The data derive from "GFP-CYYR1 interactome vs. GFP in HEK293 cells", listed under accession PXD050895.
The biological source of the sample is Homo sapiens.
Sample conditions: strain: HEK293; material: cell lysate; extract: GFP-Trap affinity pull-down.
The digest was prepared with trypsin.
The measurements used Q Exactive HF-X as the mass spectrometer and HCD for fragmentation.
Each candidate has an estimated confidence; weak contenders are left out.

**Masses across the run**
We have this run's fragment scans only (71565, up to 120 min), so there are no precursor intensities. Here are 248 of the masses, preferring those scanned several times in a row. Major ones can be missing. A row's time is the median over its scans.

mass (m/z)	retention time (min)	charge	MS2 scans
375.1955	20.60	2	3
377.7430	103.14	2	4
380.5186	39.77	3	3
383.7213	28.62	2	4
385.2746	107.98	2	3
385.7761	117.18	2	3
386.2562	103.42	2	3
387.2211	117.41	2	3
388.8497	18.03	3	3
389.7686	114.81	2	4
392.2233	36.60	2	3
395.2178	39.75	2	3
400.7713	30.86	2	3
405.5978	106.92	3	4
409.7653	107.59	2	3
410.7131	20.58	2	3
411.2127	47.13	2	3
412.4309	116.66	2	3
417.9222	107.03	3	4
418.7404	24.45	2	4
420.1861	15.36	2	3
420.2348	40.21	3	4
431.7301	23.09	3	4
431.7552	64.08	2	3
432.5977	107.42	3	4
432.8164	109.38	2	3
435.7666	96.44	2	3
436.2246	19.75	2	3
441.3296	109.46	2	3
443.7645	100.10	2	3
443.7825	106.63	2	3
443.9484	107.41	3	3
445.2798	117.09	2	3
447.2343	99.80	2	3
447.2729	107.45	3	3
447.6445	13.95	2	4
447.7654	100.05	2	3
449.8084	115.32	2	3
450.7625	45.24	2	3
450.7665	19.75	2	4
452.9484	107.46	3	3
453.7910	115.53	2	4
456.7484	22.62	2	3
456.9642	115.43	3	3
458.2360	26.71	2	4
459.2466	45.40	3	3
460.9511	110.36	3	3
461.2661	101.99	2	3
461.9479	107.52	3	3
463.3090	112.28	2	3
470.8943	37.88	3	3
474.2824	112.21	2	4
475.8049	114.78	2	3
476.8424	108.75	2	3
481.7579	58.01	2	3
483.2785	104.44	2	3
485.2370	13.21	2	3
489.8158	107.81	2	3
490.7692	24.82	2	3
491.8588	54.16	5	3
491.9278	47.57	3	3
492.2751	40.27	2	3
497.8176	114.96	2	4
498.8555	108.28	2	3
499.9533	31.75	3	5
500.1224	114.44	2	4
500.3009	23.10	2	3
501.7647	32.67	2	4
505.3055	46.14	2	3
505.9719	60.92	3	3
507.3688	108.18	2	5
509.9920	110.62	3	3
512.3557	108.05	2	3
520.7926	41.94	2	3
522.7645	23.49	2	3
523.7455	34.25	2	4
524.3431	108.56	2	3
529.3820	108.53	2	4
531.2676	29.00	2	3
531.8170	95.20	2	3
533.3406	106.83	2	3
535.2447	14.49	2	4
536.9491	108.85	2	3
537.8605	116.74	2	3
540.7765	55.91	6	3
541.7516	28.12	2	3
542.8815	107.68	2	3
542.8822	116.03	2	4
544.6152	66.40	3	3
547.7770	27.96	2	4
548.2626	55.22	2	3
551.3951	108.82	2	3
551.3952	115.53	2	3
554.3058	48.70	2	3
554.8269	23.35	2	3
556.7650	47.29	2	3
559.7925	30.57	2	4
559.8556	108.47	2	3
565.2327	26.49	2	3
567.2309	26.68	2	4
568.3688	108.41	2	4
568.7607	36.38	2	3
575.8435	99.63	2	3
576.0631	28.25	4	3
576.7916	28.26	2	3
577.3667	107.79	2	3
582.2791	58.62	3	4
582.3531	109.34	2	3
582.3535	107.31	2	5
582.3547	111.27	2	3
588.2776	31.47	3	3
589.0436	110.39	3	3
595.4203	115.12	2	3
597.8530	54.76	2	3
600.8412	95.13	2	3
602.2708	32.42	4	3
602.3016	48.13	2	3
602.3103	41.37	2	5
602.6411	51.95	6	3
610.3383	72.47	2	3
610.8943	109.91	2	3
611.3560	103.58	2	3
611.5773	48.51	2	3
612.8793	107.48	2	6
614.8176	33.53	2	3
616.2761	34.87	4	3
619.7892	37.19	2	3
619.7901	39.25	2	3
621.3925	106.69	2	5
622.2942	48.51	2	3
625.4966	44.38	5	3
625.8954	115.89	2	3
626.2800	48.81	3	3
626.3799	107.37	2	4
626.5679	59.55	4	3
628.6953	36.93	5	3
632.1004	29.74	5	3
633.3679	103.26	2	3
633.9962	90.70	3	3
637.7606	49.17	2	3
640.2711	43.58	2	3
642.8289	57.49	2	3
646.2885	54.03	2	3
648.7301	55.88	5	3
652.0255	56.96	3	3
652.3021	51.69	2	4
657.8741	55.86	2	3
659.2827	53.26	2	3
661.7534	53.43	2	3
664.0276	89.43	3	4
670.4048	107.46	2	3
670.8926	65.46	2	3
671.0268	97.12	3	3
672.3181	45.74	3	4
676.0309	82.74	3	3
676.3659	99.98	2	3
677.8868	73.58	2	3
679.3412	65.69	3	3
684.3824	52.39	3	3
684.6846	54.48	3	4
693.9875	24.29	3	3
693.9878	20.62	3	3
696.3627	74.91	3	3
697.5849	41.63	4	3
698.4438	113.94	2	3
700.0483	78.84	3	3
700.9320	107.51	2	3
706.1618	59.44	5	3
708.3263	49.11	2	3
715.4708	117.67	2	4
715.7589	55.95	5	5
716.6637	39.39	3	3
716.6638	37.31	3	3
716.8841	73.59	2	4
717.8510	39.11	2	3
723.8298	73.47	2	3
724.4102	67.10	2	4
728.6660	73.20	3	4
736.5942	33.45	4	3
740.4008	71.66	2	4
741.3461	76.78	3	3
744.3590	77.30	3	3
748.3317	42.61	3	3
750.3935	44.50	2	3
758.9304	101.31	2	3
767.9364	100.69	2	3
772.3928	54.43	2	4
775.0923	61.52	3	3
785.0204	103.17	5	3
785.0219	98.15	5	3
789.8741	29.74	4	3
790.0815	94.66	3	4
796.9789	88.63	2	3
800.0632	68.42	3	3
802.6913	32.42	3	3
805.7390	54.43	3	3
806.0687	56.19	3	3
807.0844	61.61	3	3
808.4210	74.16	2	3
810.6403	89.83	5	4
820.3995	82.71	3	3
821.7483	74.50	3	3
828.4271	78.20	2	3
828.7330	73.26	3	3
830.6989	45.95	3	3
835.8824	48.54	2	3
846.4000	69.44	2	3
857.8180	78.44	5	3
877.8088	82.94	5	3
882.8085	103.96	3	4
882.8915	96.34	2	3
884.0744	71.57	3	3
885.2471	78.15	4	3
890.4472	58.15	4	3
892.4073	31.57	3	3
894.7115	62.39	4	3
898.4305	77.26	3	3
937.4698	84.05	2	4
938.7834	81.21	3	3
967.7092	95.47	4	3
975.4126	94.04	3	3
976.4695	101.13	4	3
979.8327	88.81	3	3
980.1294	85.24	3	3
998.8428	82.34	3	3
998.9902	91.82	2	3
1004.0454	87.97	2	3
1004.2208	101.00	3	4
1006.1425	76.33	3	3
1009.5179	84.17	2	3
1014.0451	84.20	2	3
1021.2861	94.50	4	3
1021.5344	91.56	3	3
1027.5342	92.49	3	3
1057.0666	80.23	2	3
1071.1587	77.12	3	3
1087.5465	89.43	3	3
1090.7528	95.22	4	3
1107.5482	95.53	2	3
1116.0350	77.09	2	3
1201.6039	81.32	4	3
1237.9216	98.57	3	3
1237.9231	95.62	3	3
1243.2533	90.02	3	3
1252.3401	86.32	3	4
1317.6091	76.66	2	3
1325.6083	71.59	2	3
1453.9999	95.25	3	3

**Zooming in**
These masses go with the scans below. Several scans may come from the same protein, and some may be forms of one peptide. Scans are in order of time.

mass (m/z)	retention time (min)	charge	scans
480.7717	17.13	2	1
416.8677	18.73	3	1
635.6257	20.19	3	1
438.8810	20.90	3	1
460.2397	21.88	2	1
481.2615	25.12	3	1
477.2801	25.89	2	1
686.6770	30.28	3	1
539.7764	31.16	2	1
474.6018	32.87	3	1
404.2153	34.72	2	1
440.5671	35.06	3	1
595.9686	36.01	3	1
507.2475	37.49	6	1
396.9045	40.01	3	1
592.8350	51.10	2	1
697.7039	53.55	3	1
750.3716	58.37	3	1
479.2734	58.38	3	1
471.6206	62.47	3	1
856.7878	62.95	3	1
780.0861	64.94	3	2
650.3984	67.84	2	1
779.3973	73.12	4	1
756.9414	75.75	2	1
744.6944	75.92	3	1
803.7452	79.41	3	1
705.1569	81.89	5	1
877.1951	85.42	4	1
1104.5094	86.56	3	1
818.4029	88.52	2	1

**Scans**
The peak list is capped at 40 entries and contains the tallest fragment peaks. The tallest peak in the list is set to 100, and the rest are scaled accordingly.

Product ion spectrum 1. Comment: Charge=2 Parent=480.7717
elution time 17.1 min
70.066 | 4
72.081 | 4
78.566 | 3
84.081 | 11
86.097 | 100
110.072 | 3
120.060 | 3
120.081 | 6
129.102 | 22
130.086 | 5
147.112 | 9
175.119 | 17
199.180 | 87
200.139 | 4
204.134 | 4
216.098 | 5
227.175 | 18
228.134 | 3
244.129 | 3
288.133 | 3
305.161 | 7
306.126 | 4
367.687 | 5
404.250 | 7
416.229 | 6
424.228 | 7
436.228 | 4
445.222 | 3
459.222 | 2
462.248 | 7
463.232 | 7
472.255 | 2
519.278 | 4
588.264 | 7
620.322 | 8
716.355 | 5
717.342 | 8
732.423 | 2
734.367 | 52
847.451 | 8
Proposed peptide: LINTDKEK
ID confidence: 0.99
Explained peaks: 147.112: y1 +K, 404.250: y3 +KE, 519.278: y4 +D, 620.322: y5 +T, 734.367: y6 +N, 367.687: y6 2+, 847.451: y7 +I, 424.228: y7 2+, 227.175: b2 +LI, 129.102: y1-H2O, 130.086: y1-NH3, 716.355: y6-H2O, 717.342: y6-NH3, 199.180: a2, 472.255: prec-NH3 2+, 200.139: internal-IN-CO, 216.098: internal-NT, 228.134: internal-IN, 244.129: internal-DK, 459.222: internal-NTDK, 84.081: immonium K-NH3, 86.097: immonium L/I

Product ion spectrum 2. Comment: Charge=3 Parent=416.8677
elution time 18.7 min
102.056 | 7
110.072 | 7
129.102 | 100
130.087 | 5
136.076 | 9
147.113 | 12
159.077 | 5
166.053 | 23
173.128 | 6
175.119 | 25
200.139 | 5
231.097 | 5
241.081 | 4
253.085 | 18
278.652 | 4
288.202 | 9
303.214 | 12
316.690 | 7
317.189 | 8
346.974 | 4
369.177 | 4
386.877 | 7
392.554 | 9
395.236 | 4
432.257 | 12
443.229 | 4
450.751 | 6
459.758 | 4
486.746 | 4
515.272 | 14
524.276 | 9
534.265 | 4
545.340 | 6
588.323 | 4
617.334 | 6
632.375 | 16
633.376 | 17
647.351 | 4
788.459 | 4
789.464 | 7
Proposed peptide: no confident match

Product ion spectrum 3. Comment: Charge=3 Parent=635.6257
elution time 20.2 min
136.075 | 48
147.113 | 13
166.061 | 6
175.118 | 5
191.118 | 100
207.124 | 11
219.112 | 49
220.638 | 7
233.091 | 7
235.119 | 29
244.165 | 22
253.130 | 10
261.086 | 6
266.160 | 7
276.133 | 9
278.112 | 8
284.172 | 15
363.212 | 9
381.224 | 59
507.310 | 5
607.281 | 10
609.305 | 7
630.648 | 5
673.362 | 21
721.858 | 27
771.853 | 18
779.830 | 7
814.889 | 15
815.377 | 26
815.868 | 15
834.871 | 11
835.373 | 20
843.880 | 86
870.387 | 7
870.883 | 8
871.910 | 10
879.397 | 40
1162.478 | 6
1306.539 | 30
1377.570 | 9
Proposed peptide: FAGSGNEENRNNAYPHK
ID confidence: 0.90
Explained peaks: 147.113: y1 +K, 284.172: y2 +H, 381.224: y3 +P, 191.118: y3 2+, 771.853: y13 2+, 815.377: y14 2+ +S, 843.880: y15 2+ +G, 879.397: y16 2+ +A, 219.112: b2 +FA, 276.133: b3 +G, 266.160: y2-H2O, 363.212: y3-H2O, 834.871: y15-H2O 2+, 835.373: y15-NH3 2+, 870.387: y16-H2O 2+, 870.883: b16-H2O 2+, 207.124: internal-PH-CO, 235.119: internal-PH, 136.075: immonium Y

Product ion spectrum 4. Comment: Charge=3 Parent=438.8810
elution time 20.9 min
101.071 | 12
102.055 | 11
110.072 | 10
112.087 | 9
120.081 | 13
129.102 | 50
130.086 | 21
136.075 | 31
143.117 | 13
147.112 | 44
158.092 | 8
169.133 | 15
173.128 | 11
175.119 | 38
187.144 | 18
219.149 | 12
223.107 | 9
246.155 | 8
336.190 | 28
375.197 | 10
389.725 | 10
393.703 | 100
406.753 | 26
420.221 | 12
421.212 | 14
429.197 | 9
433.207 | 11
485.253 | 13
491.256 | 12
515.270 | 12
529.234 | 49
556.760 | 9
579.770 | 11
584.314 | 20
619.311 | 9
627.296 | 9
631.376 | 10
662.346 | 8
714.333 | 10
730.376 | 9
Proposed peptide: RGAEDDRGPWR
ID confidence: 0.99
Explained peaks: 175.119: y1 +R, 515.270: y4 +GPW, 336.190: y5 2+ +R, 393.703: y6 2+ +D, 579.770: y10 2+, 529.234: b5, 429.197: b8 2+ +DRG, 158.092: y1-NH3, 433.207: prec-NH3 3+, 102.055: immonium E, 112.087: immonium R-NH3

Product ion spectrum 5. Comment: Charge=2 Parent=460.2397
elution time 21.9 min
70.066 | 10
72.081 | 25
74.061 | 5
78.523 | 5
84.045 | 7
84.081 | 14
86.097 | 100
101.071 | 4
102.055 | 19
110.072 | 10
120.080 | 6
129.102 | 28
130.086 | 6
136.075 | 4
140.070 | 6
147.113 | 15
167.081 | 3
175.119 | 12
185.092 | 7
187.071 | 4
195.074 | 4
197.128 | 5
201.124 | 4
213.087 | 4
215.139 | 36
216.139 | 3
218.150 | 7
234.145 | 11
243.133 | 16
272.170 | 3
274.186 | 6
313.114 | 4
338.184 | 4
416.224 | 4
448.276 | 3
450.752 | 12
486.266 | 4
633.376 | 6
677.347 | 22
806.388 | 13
Proposed peptide: LENDTISK
ID confidence: 0.99
Explained peaks: 147.113: y1 +K, 234.145: y2 +S, 448.276: y4 +TI, 677.347: y6 +ND, 806.388: y7 +E, 243.133: b2 +LE, 129.102: y1-H2O, 130.086: y1-NH3, 215.139: a2, 201.124: internal-IS, 74.061: immonium T, 84.045: immonium E-H2O, 84.081: immonium K-NH3, 86.097: immonium L/I, 102.055: immonium E

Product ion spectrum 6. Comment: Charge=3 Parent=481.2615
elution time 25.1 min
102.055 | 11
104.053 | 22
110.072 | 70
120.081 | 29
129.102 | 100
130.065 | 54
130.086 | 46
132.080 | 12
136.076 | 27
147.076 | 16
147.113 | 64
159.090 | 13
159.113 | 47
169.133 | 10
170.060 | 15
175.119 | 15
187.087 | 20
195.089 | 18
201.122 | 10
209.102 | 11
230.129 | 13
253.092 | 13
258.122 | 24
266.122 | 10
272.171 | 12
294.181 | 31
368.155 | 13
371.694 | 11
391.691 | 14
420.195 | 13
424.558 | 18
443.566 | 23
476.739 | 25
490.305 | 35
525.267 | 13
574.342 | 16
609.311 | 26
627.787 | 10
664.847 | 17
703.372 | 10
Proposed peptide: IGHALHAHDPVFK
ID confidence: 0.99
Explained peaks: 147.113: y1 +K, 294.181: y2 +F, 490.305: y4 +PV, 371.694: y6 2+ +HD, 424.558: y11 3+, 664.847: y12 2+ +G, 443.566: y12 3+, 476.739: b9 2+, 525.267: b10 2+ +P, 129.102: y1-H2O, 130.086: y1-NH3, 110.072: immonium H, 120.081: immonium F

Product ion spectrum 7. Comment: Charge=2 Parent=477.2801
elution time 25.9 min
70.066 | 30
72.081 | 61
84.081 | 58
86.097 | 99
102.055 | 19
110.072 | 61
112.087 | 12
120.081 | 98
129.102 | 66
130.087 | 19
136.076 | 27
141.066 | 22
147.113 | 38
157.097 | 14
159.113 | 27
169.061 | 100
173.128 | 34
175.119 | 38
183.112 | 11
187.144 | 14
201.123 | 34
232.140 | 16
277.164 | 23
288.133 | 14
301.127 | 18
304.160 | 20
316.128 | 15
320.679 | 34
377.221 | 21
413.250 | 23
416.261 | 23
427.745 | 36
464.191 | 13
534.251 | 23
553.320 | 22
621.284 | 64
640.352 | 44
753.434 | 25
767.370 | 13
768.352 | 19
Proposed peptide: VTISHAIGR
ID confidence: 0.99
Explained peaks: 175.119: y1 +R, 232.140: y2 +G, 416.261: y4 +AI, 553.320: y5 +H, 277.164: y5 2+, 640.352: y6 +S, 320.679: y6 2+, 753.434: y7 +I, 377.221: y7 2+, 427.745: y8 2+ +T, 201.123: b2 +VT, 183.112: b2-H2O, 173.128: a2, 72.081: immonium V, 86.097: immonium L/I, 110.072: immonium H, 112.087: immonium R-NH3

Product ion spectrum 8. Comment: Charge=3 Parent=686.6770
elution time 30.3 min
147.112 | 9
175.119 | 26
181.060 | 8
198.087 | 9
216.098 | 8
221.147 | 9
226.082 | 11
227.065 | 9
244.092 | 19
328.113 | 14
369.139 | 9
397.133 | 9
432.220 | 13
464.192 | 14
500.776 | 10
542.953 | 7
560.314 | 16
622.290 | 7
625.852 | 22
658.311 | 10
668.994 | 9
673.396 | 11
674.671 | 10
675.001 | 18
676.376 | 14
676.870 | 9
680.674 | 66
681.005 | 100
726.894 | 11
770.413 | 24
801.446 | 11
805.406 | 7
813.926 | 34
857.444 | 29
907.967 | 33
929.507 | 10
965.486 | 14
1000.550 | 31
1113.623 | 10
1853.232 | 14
Proposed peptide: QDTSSSTTHLAQQLKQER
ID confidence: 0.99
Explained peaks: 175.119: y1 +R, 432.220: y3 +QE, 560.314: y4 +K, 673.396: y5 +L, 801.446: y6 +Q, 929.507: y7 +Q, 1000.550: y8 +A, 500.776: y8 2+, 1113.623: y9 +L, 625.852: y10 2+ +H, 676.376: y11 2+ +T, 726.894: y12 2+ +T, 770.413: y13 2+ +S, 813.926: y14 2+ +S, 857.444: y15 2+ +S, 907.967: y16 2+ +T, 965.486: y17 2+ +D, 244.092: b2 +QD, 226.082: b2-H2O, 227.065: b2-NH3, 328.113: b3-NH3, 464.192: b9-H2O 2+, 805.406: b15-NH3 2+, 216.098: a2, 680.674: prec-H2O 3+, 681.005: prec-NH3 3+

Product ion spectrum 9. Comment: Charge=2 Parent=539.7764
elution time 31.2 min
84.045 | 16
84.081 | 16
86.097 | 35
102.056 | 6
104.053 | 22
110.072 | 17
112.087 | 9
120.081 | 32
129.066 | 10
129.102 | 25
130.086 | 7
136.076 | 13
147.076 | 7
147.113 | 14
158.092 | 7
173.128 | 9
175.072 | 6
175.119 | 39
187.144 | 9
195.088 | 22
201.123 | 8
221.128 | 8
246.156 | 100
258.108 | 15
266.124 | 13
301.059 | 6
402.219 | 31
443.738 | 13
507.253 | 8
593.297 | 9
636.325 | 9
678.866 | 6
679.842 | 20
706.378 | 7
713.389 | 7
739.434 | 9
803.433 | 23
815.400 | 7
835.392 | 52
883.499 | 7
Proposed peptide: SSTPIEM[Oxidation]AVK
ID confidence: 0.99
Explained peaks: 147.113: y1 +K, 593.297: y5, 706.378: y6 +I, 803.433: y7 +P, 402.219: y7 2+, 175.072: b2 +SS, 129.102: y1-H2O, 130.086: y1-NH3, 739.434: y7-CH4SO, 443.738: y8-H2O 2+, 258.108: b3-H2O, 147.076: a2, 84.045: immonium E-H2O, 84.081: immonium K-NH3, 86.097: immonium L/I, 102.056: immonium E, 104.053: immonium M

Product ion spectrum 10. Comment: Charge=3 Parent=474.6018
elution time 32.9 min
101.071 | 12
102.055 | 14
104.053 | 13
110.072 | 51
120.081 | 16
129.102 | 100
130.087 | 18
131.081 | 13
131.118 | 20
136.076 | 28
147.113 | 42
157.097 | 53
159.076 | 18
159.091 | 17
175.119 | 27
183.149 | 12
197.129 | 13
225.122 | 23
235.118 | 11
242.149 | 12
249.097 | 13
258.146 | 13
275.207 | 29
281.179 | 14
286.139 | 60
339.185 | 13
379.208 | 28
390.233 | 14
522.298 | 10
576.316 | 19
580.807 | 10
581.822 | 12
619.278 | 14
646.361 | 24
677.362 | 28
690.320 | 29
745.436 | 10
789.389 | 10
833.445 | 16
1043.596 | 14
Proposed peptide: LQHPLGVTWDKK
ID confidence: 0.99
Explained peaks: 147.113: y1 +K, 275.207: y2 +K, 390.233: y3 +D, 576.316: y4 +W, 677.362: y5 +T, 339.185: y5 2+, 833.445: y7 +GV, 1043.596: y9 +PL, 522.298: y9 2+, 242.149: b2 +LQ, 379.208: b3 +H, 646.361: b6 +PLG, 745.436: b7 +V, 129.102: y1-H2O, 130.087: y1-NH3, 581.822: y10-H2O 2+, 225.122: b2-NH3, 157.097: internal-GV, 235.118: internal-HP, 258.146: internal-GVT, 101.071: immonium Q, 110.072: immonium H, 159.091: immonium W

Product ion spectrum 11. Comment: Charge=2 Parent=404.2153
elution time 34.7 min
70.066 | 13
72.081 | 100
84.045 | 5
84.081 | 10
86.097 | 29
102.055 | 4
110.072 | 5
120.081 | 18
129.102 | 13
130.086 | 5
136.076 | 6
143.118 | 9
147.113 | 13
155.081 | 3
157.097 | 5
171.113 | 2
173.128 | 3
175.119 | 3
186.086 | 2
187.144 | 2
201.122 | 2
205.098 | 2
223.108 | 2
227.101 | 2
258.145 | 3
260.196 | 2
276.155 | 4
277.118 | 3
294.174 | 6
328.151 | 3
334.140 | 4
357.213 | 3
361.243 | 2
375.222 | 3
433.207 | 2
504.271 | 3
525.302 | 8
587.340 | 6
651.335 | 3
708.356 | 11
Proposed peptide: VGFEVEK
ID confidence: 0.99
Explained peaks: 147.113: y1 +K, 276.155: y2 +E, 375.222: y3 +V, 504.271: y4 +E, 651.335: y5 +F, 708.356: y6 +G, 157.097: b2 +VG, 433.207: b4 +FE, 130.086: y1-NH3, 258.145: y2-H2O, 357.213: y3-H2O, 129.102: a2, 205.098: internal-GF, 277.118: internal-FE, 334.140: internal-GFE, 72.081: immonium V, 84.045: immonium E-H2O, 84.081: immonium K-NH3, 102.055: immonium E, 120.081: immonium F

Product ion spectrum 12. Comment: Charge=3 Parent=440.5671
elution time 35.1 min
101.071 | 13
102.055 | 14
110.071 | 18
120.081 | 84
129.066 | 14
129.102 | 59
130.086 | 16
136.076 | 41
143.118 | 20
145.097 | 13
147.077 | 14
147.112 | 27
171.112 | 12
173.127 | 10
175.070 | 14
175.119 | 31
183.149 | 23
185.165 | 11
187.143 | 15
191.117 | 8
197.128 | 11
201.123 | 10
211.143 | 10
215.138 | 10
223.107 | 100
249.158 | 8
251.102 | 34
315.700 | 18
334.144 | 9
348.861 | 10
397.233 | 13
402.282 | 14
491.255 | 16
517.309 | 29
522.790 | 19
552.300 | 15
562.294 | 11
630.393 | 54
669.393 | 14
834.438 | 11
Compared with scan 9, the neutral mass is about 241.14 Da heavier. Shared peaks include scan 9's b2 and y1. Moved by the same mass, divided by the ion's charge: that scan's y5 to 834.438 (y7 here), y7 2+ to 522.790 (y9 2+ here).
Proposed peptide: SSTPIEMAVKEK
ID confidence: 0.90
Explained peaks: 147.112: y1 +K, 834.438: y7, 522.790: y9 2+ +PI, 348.861: y9 3+, 175.070: b2 +SS, 129.102: y1-H2O, 130.086: y1-NH3, 147.077: a2, 102.055: immonium E

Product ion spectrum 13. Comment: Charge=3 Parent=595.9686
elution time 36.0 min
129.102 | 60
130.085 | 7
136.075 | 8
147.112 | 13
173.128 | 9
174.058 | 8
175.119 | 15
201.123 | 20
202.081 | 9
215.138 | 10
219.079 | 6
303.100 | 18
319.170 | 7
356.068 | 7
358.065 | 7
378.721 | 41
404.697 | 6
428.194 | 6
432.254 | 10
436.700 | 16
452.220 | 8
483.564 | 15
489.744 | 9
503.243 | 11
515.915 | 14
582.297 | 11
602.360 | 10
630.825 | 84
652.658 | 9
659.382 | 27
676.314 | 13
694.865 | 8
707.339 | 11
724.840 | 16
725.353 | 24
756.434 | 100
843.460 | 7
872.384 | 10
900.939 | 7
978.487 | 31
Proposed peptide: SNIHSSVM[Oxidation]ASPGGLSAVR
ID confidence: 0.99
Explained peaks: 175.119: y1 +R, 432.254: y4 +SAV, 602.360: y6 +GL, 659.382: y7 +G, 756.434: y8 +P, 378.721: y8 2+, 843.460: y9 +S, 202.081: b2 +SN, 452.220: b4 +IH, 725.353: b7 +SSV, 872.384: b8 +M[Oxidation], 436.700: b8 2+, 707.339: b7-H2O, 173.128: internal-LS-CO, 201.123: internal-LS, 219.079: internal-M[Oxidation]A

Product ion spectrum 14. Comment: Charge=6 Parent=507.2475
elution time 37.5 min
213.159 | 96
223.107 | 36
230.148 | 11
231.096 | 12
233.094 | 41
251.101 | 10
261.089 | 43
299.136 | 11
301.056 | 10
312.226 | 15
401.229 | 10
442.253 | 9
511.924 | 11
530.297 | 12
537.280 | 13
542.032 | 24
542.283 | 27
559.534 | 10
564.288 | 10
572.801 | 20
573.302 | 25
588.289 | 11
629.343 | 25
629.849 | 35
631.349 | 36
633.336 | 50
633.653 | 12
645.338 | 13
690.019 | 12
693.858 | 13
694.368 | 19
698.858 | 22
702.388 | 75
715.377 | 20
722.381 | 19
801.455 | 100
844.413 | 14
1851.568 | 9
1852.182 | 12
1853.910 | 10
Proposed peptide: AGMSYYNSPGLHVQHMGTSHGITRPSPR
ID confidence: 0.60
Not ruled out: something else 0.40
Explained peaks: 442.253: y8 2+, 633.336: y12 2+, 698.858: y13 2+ +M, 511.924: y14 3+ +H, 690.019: y19 3+, 722.381: y20 3+ +P
Probably mixed in: VLVATNVAAR (2+), giving 213.159: b2, 312.226: b3, 530.297: y5, 631.349: y6, 702.388: y7, 801.455: y8

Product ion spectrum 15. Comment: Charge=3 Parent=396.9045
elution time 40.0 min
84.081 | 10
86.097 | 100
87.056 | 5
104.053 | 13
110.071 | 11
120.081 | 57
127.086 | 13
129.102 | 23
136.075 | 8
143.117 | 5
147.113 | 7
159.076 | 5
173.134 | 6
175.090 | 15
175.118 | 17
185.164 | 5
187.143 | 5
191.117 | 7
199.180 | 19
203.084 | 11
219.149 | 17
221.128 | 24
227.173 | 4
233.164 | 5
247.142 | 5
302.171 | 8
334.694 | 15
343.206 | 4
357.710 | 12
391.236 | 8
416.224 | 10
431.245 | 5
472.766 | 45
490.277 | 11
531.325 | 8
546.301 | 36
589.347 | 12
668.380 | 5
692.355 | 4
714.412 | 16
Proposed peptide: ILTFPEKVNK
ID confidence: 0.90
Explained peaks: 147.113: y1 +K, 714.412: y6, 357.710: y6 2+, 431.245: y7 2+ +F, 227.173: b2 +IL, 129.102: y1-H2O, 472.766: y8-H2O 2+, 199.180: a2, 84.081: immonium K-NH3, 86.097: immonium L/I, 87.056: immonium N, 120.081: immonium F

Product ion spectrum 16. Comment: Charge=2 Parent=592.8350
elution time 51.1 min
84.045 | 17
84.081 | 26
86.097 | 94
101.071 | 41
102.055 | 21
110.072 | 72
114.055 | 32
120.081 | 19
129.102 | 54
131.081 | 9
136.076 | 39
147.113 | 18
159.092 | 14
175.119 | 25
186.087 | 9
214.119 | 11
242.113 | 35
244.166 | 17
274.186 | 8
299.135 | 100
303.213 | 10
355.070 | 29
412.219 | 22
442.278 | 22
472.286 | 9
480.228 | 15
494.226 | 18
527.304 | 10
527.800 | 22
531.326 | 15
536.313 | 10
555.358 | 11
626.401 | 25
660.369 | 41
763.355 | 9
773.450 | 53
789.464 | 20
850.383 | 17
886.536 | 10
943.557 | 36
Proposed peptide: [Acetyl]-AQGLIEVERK
ID confidence: 0.99
Explained peaks: 147.113: y1 +K, 303.213: y2 +R, 531.326: y4 +VE, 660.369: y5 +E, 773.450: y6 +I, 886.536: y7 +L, 943.557: y8 +G, 472.286: y8 2+, 536.313: y9 2+ +Q, 114.055: b1 +[Acetyl]-A, 242.113: b2 +Q, 299.135: b3 +G, 412.219: b4 +L, 129.102: y1-H2O, 527.304: y9-H2O 2+, 527.800: y9-NH3 2+, 214.119: a2, 186.087: internal-QG, 84.045: immonium E-H2O, 84.081: immonium K-NH3, 86.097: immonium L/I, 101.071: immonium Q, 102.055: immonium E

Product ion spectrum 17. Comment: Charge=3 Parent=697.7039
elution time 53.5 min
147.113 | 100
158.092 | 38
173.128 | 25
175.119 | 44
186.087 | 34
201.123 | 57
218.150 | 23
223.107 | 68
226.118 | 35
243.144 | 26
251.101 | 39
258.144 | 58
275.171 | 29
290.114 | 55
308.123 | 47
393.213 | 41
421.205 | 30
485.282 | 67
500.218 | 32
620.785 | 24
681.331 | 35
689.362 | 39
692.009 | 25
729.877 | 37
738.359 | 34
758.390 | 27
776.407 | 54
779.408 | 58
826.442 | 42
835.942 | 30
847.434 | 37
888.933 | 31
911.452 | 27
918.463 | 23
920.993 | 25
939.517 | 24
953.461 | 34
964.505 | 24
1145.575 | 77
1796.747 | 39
Proposed peptide: YSGLIVNKAPHDFQFVQK
ID confidence: 0.99
Explained peaks: 147.113: y1 +K, 275.171: y2 +Q, 911.452: y7, 1145.575: y9 +PH, 729.877: y12 2+ +NKA, 779.408: y13 2+ +V, 835.942: y14 2+ +I, 920.993: y16 2+ +GL, 964.505: y17 2+ +S, 251.101: b2 +YS, 308.123: b3 +G, 421.205: b4 +L, 258.144: y2-NH3, 290.114: b3-H2O, 223.107: a2, 393.213: a4, 243.144: internal-NK

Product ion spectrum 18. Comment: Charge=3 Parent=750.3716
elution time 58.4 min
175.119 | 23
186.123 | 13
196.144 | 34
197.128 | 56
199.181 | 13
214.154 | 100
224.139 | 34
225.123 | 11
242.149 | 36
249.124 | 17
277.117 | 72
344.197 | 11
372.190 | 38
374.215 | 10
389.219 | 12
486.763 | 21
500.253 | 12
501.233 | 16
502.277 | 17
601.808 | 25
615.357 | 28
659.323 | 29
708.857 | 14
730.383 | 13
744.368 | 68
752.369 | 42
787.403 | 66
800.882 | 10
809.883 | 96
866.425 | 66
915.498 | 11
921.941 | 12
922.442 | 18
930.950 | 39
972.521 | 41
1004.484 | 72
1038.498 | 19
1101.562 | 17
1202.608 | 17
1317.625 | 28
Proposed peptide: QLFEIDSVDTEGKGDIQQAR
ID confidence: 0.99
Explained peaks: 175.119: y1 +R, 374.215: y3 +QA, 502.277: y4 +Q, 615.357: y5 +I, 730.383: y6 +D, 787.403: y7 +G, 915.498: y8 +K, 972.521: y9 +G, 486.763: y9 2+, 1101.562: y10 +E, 1202.608: y11 +T, 601.808: y11 2+, 1317.625: y12 +D, 659.323: y12 2+, 708.857: y13 2+ +V, 752.369: y14 2+ +S, 809.883: y15 2+ +D, 866.425: y16 2+ +I, 930.950: y17 2+ +E, 1004.484: y18 2+ +F, 242.149: b2 +QL, 389.219: b3 +F, 800.882: y15-H2O 2+, 921.941: y17-H2O 2+, 922.442: y17-NH3 2+, 224.139: b2-H2O, 225.123: b2-NH3, 372.190: b3-NH3, 500.253: b4-H2O, 501.233: b4-NH3, 214.154: a2, 744.368: prec-H2O 3+, 186.123: internal-GK, 249.124: internal-FE-CO, 277.117: internal-FE

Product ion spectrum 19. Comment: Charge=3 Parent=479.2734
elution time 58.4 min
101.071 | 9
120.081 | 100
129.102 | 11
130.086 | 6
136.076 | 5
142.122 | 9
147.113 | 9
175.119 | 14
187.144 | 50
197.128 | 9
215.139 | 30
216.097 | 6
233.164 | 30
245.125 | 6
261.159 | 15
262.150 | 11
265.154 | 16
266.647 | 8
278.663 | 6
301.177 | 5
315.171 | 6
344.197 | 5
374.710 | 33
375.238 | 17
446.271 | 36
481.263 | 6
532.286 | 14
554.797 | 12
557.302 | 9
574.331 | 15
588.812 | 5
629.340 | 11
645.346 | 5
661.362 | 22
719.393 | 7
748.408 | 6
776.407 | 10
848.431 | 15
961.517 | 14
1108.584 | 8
Proposed peptide: ITLFLEEDKSLK
ID confidence: 0.99
Explained peaks: 147.113: y1 +K, 719.393: y6, 848.431: y7 +E, 961.517: y8 +L, 481.263: y8 2+, 1108.584: y9 +F, 554.797: y9 2+, 215.139: b2 +IT, 588.812: b10 2+, 645.346: b11 2+ +L, 129.102: y1-H2O, 130.086: y1-NH3, 197.128: b2-H2O, 187.144: a2, 120.081: immonium F
Probably mixed in: FLRDPFSQALSR (3+), giving 175.119: y1, 261.159: b2, 262.150: y2, 446.271: y4, 532.286: b4, 574.331: y5, 629.340: b5, 661.362: y6, 776.407: b6

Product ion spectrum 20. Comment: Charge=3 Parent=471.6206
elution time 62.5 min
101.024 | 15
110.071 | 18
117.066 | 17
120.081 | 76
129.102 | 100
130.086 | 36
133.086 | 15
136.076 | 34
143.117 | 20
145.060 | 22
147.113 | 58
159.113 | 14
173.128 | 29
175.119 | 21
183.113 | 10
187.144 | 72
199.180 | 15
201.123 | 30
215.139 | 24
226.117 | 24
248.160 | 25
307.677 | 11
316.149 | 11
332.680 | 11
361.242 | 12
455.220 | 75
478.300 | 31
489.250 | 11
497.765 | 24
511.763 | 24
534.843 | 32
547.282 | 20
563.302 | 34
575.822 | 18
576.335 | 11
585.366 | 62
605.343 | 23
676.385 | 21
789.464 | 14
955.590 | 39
Proposed peptide: GSVTLSEIRLPLK
ID confidence: 0.90
Explained peaks: 147.113: y1 +K, 955.590: y8, 478.300: y8 2+, 534.843: y9 2+ +L, 585.366: y10 2+ +T, 145.060: b2 +GS, 129.102: y1-H2O, 130.086: y1-NH3, 226.117: b3-H2O, 117.066: a2

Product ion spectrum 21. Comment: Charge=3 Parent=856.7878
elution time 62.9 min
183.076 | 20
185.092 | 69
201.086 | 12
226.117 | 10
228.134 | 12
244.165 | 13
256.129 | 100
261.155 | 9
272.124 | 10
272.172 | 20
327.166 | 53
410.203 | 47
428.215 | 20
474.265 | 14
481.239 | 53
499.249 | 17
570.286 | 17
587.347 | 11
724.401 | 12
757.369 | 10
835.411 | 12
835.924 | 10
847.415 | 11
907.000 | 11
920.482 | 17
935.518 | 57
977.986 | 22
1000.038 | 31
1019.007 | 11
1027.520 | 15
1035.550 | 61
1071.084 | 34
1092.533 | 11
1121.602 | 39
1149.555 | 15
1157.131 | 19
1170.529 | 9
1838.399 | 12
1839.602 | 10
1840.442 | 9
Proposed peptide: [Acetyl]-AAAATAAEGVPSRGPPGEVIHLNVGGK
ID confidence: 0.90
Explained peaks: 261.155: y3 +GGK, 474.265: y5 +NV, 587.347: y6 +L, 724.401: y7 +H, 907.000: y18 2+, 935.518: y19 2+ +G, 1000.038: y20 2+ +E, 1035.550: y21 2+ +A, 1071.084: y22 2+ +A, 1121.602: y23 2+ +T, 1157.131: y24 2+ +A, 185.092: b2 +[Acetyl]-AA, 256.129: b3 +A, 327.166: b4 +A, 428.215: b5 +T, 499.249: b6 +A, 570.286: b7 +A, 410.203: b5-H2O, 481.239: b6-H2O, 228.134: a3, 183.076: internal-AE-H2O, 201.086: internal-AE, 272.124: internal-AAE

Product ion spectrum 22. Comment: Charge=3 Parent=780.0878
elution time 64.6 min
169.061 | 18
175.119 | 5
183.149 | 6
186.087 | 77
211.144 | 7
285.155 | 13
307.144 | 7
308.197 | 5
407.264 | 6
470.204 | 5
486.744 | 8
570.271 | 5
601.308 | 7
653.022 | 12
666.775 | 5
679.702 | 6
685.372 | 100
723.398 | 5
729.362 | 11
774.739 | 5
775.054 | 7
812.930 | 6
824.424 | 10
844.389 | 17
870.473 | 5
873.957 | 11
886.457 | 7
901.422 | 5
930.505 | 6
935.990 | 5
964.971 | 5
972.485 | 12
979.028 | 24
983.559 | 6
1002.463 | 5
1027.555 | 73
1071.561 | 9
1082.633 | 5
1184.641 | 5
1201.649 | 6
Proposed peptide: GQVPPLVTTNFLVKDQGNASPR
ID confidence: 0.99
Explained peaks: 175.119: y1 +R, 601.308: y6, 729.362: y7 +Q, 844.389: y8 +D, 972.485: y9 +K, 486.744: y9 2+, 1071.561: y10 +V, 1184.641: y11 +L, 824.424: y15 2+, 873.957: y16 2+ +V, 930.505: y17 2+ +L, 979.028: y18 2+ +P, 1027.555: y19 2+ +P, 685.372: y19 3+, 186.087: b2 +GQ, 285.155: b3 +V, 169.061: b2-NH3, 183.149: internal-PL-CO, 211.144: internal-PL, 308.197: internal-PPL, 407.264: internal-VPPL

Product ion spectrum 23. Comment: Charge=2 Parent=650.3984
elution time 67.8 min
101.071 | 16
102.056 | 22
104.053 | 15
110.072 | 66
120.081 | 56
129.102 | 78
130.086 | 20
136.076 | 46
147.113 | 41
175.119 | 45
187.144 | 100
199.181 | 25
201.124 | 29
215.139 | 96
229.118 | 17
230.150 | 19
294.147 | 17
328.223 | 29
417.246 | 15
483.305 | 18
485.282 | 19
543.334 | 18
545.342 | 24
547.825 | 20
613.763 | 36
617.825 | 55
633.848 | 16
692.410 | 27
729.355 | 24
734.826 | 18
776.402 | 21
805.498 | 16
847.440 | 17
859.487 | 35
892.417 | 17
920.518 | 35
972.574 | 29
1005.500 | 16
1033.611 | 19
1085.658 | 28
Proposed peptide: TLLIDELNKLK
ID confidence: 0.90
Explained peaks: 147.113: y1 +K, 859.487: y7, 972.574: y8 +I, 1085.658: y9 +L, 543.334: y9 2+, 215.139: b2 +TL, 328.223: b3 +L, 129.102: y1-H2O, 130.086: y1-NH3, 187.144: a2, 102.056: immonium E

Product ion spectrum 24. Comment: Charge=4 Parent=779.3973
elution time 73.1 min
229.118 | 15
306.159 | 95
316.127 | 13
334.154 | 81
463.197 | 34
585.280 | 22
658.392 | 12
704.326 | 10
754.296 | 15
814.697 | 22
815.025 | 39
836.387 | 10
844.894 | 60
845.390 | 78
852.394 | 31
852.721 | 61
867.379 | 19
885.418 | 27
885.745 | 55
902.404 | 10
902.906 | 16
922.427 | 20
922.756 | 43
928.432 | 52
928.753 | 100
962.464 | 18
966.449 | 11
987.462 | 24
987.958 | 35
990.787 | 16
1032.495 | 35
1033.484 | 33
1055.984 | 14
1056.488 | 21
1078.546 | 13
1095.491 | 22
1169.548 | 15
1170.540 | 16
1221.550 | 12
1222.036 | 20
Proposed peptide: ELEQNANHPHRIEIQNIFEEAQSLVR
ID confidence: 0.60
Not ruled out: something else 0.40
Explained peaks: 1078.546: y9, 1033.484: b9, 1170.540: b10 +H, 962.464: b16 2+
Probably mixed in: FWEVISDEHGIDPTGTYHGDSDLQLER (4+), giving 334.154: b2, 463.197: b3, 658.392: y5, 1032.495: y9, 1169.548: y10

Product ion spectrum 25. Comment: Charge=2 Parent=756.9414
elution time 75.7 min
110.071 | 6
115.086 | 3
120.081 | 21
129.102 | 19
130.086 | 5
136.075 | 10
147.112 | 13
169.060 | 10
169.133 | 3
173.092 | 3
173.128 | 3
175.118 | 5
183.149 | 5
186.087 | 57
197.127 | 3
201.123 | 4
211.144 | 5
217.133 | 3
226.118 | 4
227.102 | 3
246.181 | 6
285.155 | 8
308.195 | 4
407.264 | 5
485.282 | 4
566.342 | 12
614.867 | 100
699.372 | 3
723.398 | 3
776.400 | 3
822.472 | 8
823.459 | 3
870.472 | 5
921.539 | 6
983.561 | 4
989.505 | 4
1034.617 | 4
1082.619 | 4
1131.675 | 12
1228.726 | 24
Relative to scan 22, this peptide measures about 825.37 Da lighter. Shared peaks include that scan's b2 and b3. Shifted by that mass, divided by the ion's charge: that scan's y9 to 147.112 (y1 here), y10 to 246.181 (y2 here), y18 2+ to 566.342 (y10 2+ here), y19 2+ to 614.867 (y11 2+ here).
Proposed peptide: GQVPPLVTTNFLVK
ID confidence: 0.99
Explained peaks: 147.112: y1 +K, 246.181: y2 +V, 822.472: y7, 921.539: y8 +V, 1034.617: y9 +L, 1131.675: y10 +P, 566.342: y10 2+, 1228.726: y11 +P, 614.867: y11 2+, 186.087: b2 +GQ, 285.155: b3 +V, 129.102: y1-H2O, 130.086: y1-NH3, 169.060: b2-NH3, 169.133: internal-VP-CO, 173.128: internal-VT-CO, 183.149: internal-PL-CO, 197.127: internal-VP, 201.123: internal-VT, 211.144: internal-PL, 308.195: internal-PPL, 407.264: internal-VPPL, 120.081: immonium F

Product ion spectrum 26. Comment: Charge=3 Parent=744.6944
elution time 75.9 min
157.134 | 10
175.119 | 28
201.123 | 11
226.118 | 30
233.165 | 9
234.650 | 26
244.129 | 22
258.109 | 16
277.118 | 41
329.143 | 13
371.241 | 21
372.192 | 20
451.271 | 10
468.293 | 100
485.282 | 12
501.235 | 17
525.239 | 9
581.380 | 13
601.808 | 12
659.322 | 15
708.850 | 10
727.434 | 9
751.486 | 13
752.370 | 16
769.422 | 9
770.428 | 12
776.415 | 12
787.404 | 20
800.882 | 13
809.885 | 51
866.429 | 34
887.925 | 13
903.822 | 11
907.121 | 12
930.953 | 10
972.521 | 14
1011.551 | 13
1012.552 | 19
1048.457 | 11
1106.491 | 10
Against scan 18, the neutral mass is about 17.03 Da lighter. Shared peaks include scan 18's y9, y11 2+, y12 2+, y13 2+, y14 2+, y15 2+, y16 2+ and y17 2+. Moved by the same mass: that scan's b3 to 372.192.
Proposed peptide: [Gln->pyro-Glu]-QLFEIDSVDTEGKGDIQQAR
ID confidence: 0.99
Explained peaks: 175.119: y1 +R, 787.404: y7, 972.521: y9 +GK, 601.808: y11 2+ +TE, 659.322: y12 2+ +D, 708.850: y13 2+ +V, 752.370: y14 2+ +S, 809.885: y15 2+ +D, 866.429: y16 2+ +I, 930.953: y17 2+ +E, 372.192: b3 +[Gln->pyro-Glu]-QLF, 501.235: b4 +E, 800.882: y15-H2O 2+

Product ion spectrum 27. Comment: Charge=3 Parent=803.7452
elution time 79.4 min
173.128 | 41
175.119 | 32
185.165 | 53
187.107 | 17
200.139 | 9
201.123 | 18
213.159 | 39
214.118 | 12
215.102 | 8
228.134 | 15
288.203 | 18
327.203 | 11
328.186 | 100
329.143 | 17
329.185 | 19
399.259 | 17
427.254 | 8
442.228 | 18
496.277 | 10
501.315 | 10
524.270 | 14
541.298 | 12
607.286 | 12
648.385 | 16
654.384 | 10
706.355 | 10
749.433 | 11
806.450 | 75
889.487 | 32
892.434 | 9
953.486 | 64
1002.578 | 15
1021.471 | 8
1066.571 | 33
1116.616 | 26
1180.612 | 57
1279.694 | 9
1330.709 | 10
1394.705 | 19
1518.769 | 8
Proposed peptide: TVQVVPHITDAVQEWVM[Oxidation]NQAK
ID confidence: 0.90
Explained peaks: 607.286: y5, 706.355: y6 +V, 892.434: y7 +W, 1021.471: y8 +E, 201.123: b2 +TV, 329.185: b3 +Q, 200.139: y2-H2O, 173.128: a2
Probably mixed in: VLDVNLM[Oxidation]GTFNVIR (2+), giving 175.119: y1, 213.159: b2, 288.203: y2, 328.186: b3, 427.254: b4, 501.315: y4, 541.298: b5, 648.385: y5, 654.384: b6, 749.433: y6, 806.450: y7, 953.486: y8, 1066.571: y9, 1180.612: y10, 1394.705: y12

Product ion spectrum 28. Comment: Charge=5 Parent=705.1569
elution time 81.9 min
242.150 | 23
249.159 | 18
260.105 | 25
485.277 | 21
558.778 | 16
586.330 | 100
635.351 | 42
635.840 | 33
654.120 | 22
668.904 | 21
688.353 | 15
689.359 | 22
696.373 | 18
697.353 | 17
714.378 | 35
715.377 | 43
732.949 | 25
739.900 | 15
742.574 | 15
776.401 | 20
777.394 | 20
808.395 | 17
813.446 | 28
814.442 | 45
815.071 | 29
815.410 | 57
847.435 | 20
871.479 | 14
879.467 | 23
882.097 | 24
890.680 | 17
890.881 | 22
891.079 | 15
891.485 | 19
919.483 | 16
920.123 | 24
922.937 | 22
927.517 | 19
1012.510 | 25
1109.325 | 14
Proposed peptide: LNLM[Oxidation]YIDSIDLEKITETEDPVKFHEAWQK
ID confidence: 0.60
Not ruled out: something else 0.40
Explained peaks: 635.351: y10 2+, 922.937: y15 2+, 815.071: y20 3+, 920.123: y23 3+ +DSI, 815.410: y20 3+ 13C

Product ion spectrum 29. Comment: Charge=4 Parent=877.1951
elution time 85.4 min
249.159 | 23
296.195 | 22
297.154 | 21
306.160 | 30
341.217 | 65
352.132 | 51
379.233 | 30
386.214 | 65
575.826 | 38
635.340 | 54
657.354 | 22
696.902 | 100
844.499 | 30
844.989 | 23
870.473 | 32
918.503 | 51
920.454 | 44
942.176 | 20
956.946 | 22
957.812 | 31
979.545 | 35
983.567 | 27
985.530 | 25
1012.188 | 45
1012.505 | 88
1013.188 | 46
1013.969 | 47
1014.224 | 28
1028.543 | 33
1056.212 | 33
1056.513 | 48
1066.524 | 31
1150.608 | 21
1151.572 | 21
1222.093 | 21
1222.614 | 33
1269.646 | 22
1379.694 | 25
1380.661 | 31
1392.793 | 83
Proposed peptide: LNLMYIDSIDLEKITETEDPVKFHEAWQK
ID confidence: 0.60
Not ruled out: something else 0.40
Explained peaks: 635.340: y10 2+, 1222.093: y20 2+, 1379.694: y23 2+ +DSI, 957.812: y24 3+ +I, 1012.188: y25 3+ +Y, 341.217: b3 +LNL, 1056.513: y8-NH3, 1269.646: y21-H2O 2+

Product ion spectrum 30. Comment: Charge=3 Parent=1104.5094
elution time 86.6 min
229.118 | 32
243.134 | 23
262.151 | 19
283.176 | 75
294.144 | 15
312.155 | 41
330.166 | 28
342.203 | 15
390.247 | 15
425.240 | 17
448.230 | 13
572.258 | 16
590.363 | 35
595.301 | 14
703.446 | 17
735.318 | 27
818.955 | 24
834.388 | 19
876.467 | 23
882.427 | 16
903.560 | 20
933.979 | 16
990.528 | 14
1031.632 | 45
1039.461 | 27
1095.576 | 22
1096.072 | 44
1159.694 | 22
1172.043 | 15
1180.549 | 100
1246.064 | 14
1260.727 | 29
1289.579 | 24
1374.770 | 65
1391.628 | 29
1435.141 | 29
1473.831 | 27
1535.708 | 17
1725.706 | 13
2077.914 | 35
Proposed peptide: ELSLSGFSMPGKP[Oxidation]GVVCVE[Dehydrated]GPQSACEEFWSR
ID confidence: 0.25
Not ruled out: ELSLSGFSMPGKPGVVCVE[Dehydrated]GP[Oxidation]QSACEEFWSR 0.15; something else 0.60
Explained peaks (first sequence): 262.151: y2 +SR, 448.230: y3 +W, 595.301: y4 +F, 2077.914: y19, 1039.461: y19 2+, 1180.549: y22 2+ +PGK, 1246.064: y23 2+ +M, 1289.579: y24 2+ +S, 1391.628: y26 2+ +GF, 1435.141: y27 2+ +S, 243.134: b2 +EL, 330.166: b3 +S, 312.155: b3-H2O, 425.240: b4-H2O, 283.176: internal-PGK

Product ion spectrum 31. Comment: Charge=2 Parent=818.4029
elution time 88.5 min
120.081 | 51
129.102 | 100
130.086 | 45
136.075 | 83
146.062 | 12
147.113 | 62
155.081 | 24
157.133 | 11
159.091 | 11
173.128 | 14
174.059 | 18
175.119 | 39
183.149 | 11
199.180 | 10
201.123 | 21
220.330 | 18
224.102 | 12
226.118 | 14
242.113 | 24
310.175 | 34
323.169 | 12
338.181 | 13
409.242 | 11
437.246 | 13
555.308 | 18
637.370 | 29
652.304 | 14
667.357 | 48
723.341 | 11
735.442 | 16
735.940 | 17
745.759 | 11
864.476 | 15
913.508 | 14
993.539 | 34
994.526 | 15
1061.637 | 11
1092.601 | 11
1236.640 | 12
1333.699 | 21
Proposed peptide: [Acetyl]-MEPGSVENLSIVYR
ID confidence: 0.99
Explained peaks: 175.119: y1 +R, 338.181: y2 +Y, 437.246: y3 +V, 637.370: y5 +SI, 993.539: y8 +ENL, 1092.601: y9 +V, 1236.640: y11 +GS, 1333.699: y12 +P, 667.357: y12 2+, 174.059: b1 +[Acetyl]-M, 146.062: a1, 224.102: internal-PGS-H2O, 242.113: internal-PGS, 136.075: immonium Y

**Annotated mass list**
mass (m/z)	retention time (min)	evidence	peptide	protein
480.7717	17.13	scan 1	LINTDKEK	SEC24C
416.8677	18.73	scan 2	unlabelled	-
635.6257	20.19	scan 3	FAGSGNEENRNNAYPHK	NHLRC2
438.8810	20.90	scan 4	RGAEDDRGPWR	EIF3A
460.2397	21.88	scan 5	LENDTISK	CCDC6
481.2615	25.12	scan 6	IGHALHAHDPVFK	PHYHD1
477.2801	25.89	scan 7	VTISHAIGR	RPUSD1
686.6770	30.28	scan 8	QDTSSSTTHLAQQLKQER	ANLN
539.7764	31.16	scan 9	SSTPIEM[Oxidation]AVK	CTPS2
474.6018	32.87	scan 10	LQHPLGVTWDKK	NHLRC2
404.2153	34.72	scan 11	VGFEVEK	ATXN10
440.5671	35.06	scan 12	SSTPIEMAVKEK	CTPS2
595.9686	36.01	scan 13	SNIHSSVM[Oxidation]ASPGGLSAVR	ANLN
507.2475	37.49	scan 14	AGMSYYNSPGLHVQHMGTSHGITRPSPR (uncertain)	CCDC6, if the peptide is right
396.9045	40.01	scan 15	ILTFPEKVNK	POLR3A
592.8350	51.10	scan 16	[Acetyl]-AQGLIEVERK	THTPA
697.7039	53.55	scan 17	YSGLIVNKAPHDFQFVQK	DPP9
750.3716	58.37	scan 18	QLFEIDSVDTEGKGDIQQAR	BAG5
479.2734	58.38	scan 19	ITLFLEEDKSLK	ANLN
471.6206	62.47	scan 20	GSVTLSEIRLPLK	ANLN
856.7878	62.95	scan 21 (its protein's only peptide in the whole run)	[Acetyl]-AAAATAAEGVPSRGPPGEVIHLNVGGK	SHKBP1 (rests on one peptide)
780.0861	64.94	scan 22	GQVPPLVTTNFLVKDQGNASPR	SEC24C
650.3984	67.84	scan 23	TLLIDELNKLK	ANLN
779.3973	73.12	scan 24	ELEQNANHPHRIEIQNIFEEAQSLVR (uncertain)	BAG5, if the peptide is right
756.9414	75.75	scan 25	GQVPPLVTTNFLVK	SEC24C
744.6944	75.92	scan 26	[Gln->pyro-Glu]-QLFEIDSVDTEGKGDIQQAR	BAG5
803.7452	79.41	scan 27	TVQVVPHITDAVQEWVM[Oxidation]NQAK	CTPS2
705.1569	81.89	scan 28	LNLM[Oxidation]YIDSIDLEKITETEDPVKFHEAWQK (uncertain)	CTPS2, if the peptide is right
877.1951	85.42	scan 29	LNLMYIDSIDLEKITETEDPVKFHEAWQK (uncertain)	CTPS2, if the peptide is right
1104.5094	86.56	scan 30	ELSLSGFSMPGKP[Oxidation]GVVCVE[Dehydrated]GPQSACEEFWSR (only a guess)	RWDD2B, if the peptide is right
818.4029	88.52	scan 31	[Acetyl]-MEPGSVENLSIVYR	RPUSD1

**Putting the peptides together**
- Scans 1, 22 and 25: 3 peptides of Protein transport protein Sec24C (SEC24C, P53992). These scans cover residues 351-372 and 663-670 of its 1094 residues.
- Scans 3 and 10: 2 peptides of NHL repeat-containing protein 2 (NHLRC2, Q8NBF2). These scans cover residues 390-406 and 474-485 of its 726 residues.
- Scans 7 and 31: 2 peptides of RNA pseudouridylate synthase domain-containing protein 1 (RPUSD1, Q9UJJ7). These scans cover residues 1-14 and 112-120 of its 312 residues.
- Scans 8, 13, 19, 20 and 23: 5 peptides of Anillin (ANLN, Q9NQW6). These scans cover residues 414-431, 522-533, 771-781, 802-814 and 918-935 of its 1124 residues.
- Scans 9, 12 and 27: 3 peptides of CTP synthase 2 (CTPS2, Q9NRF8). These scans cover residues 110-130 and 218-229 of its 586 residues. Scans 28 and 29 may belong here too.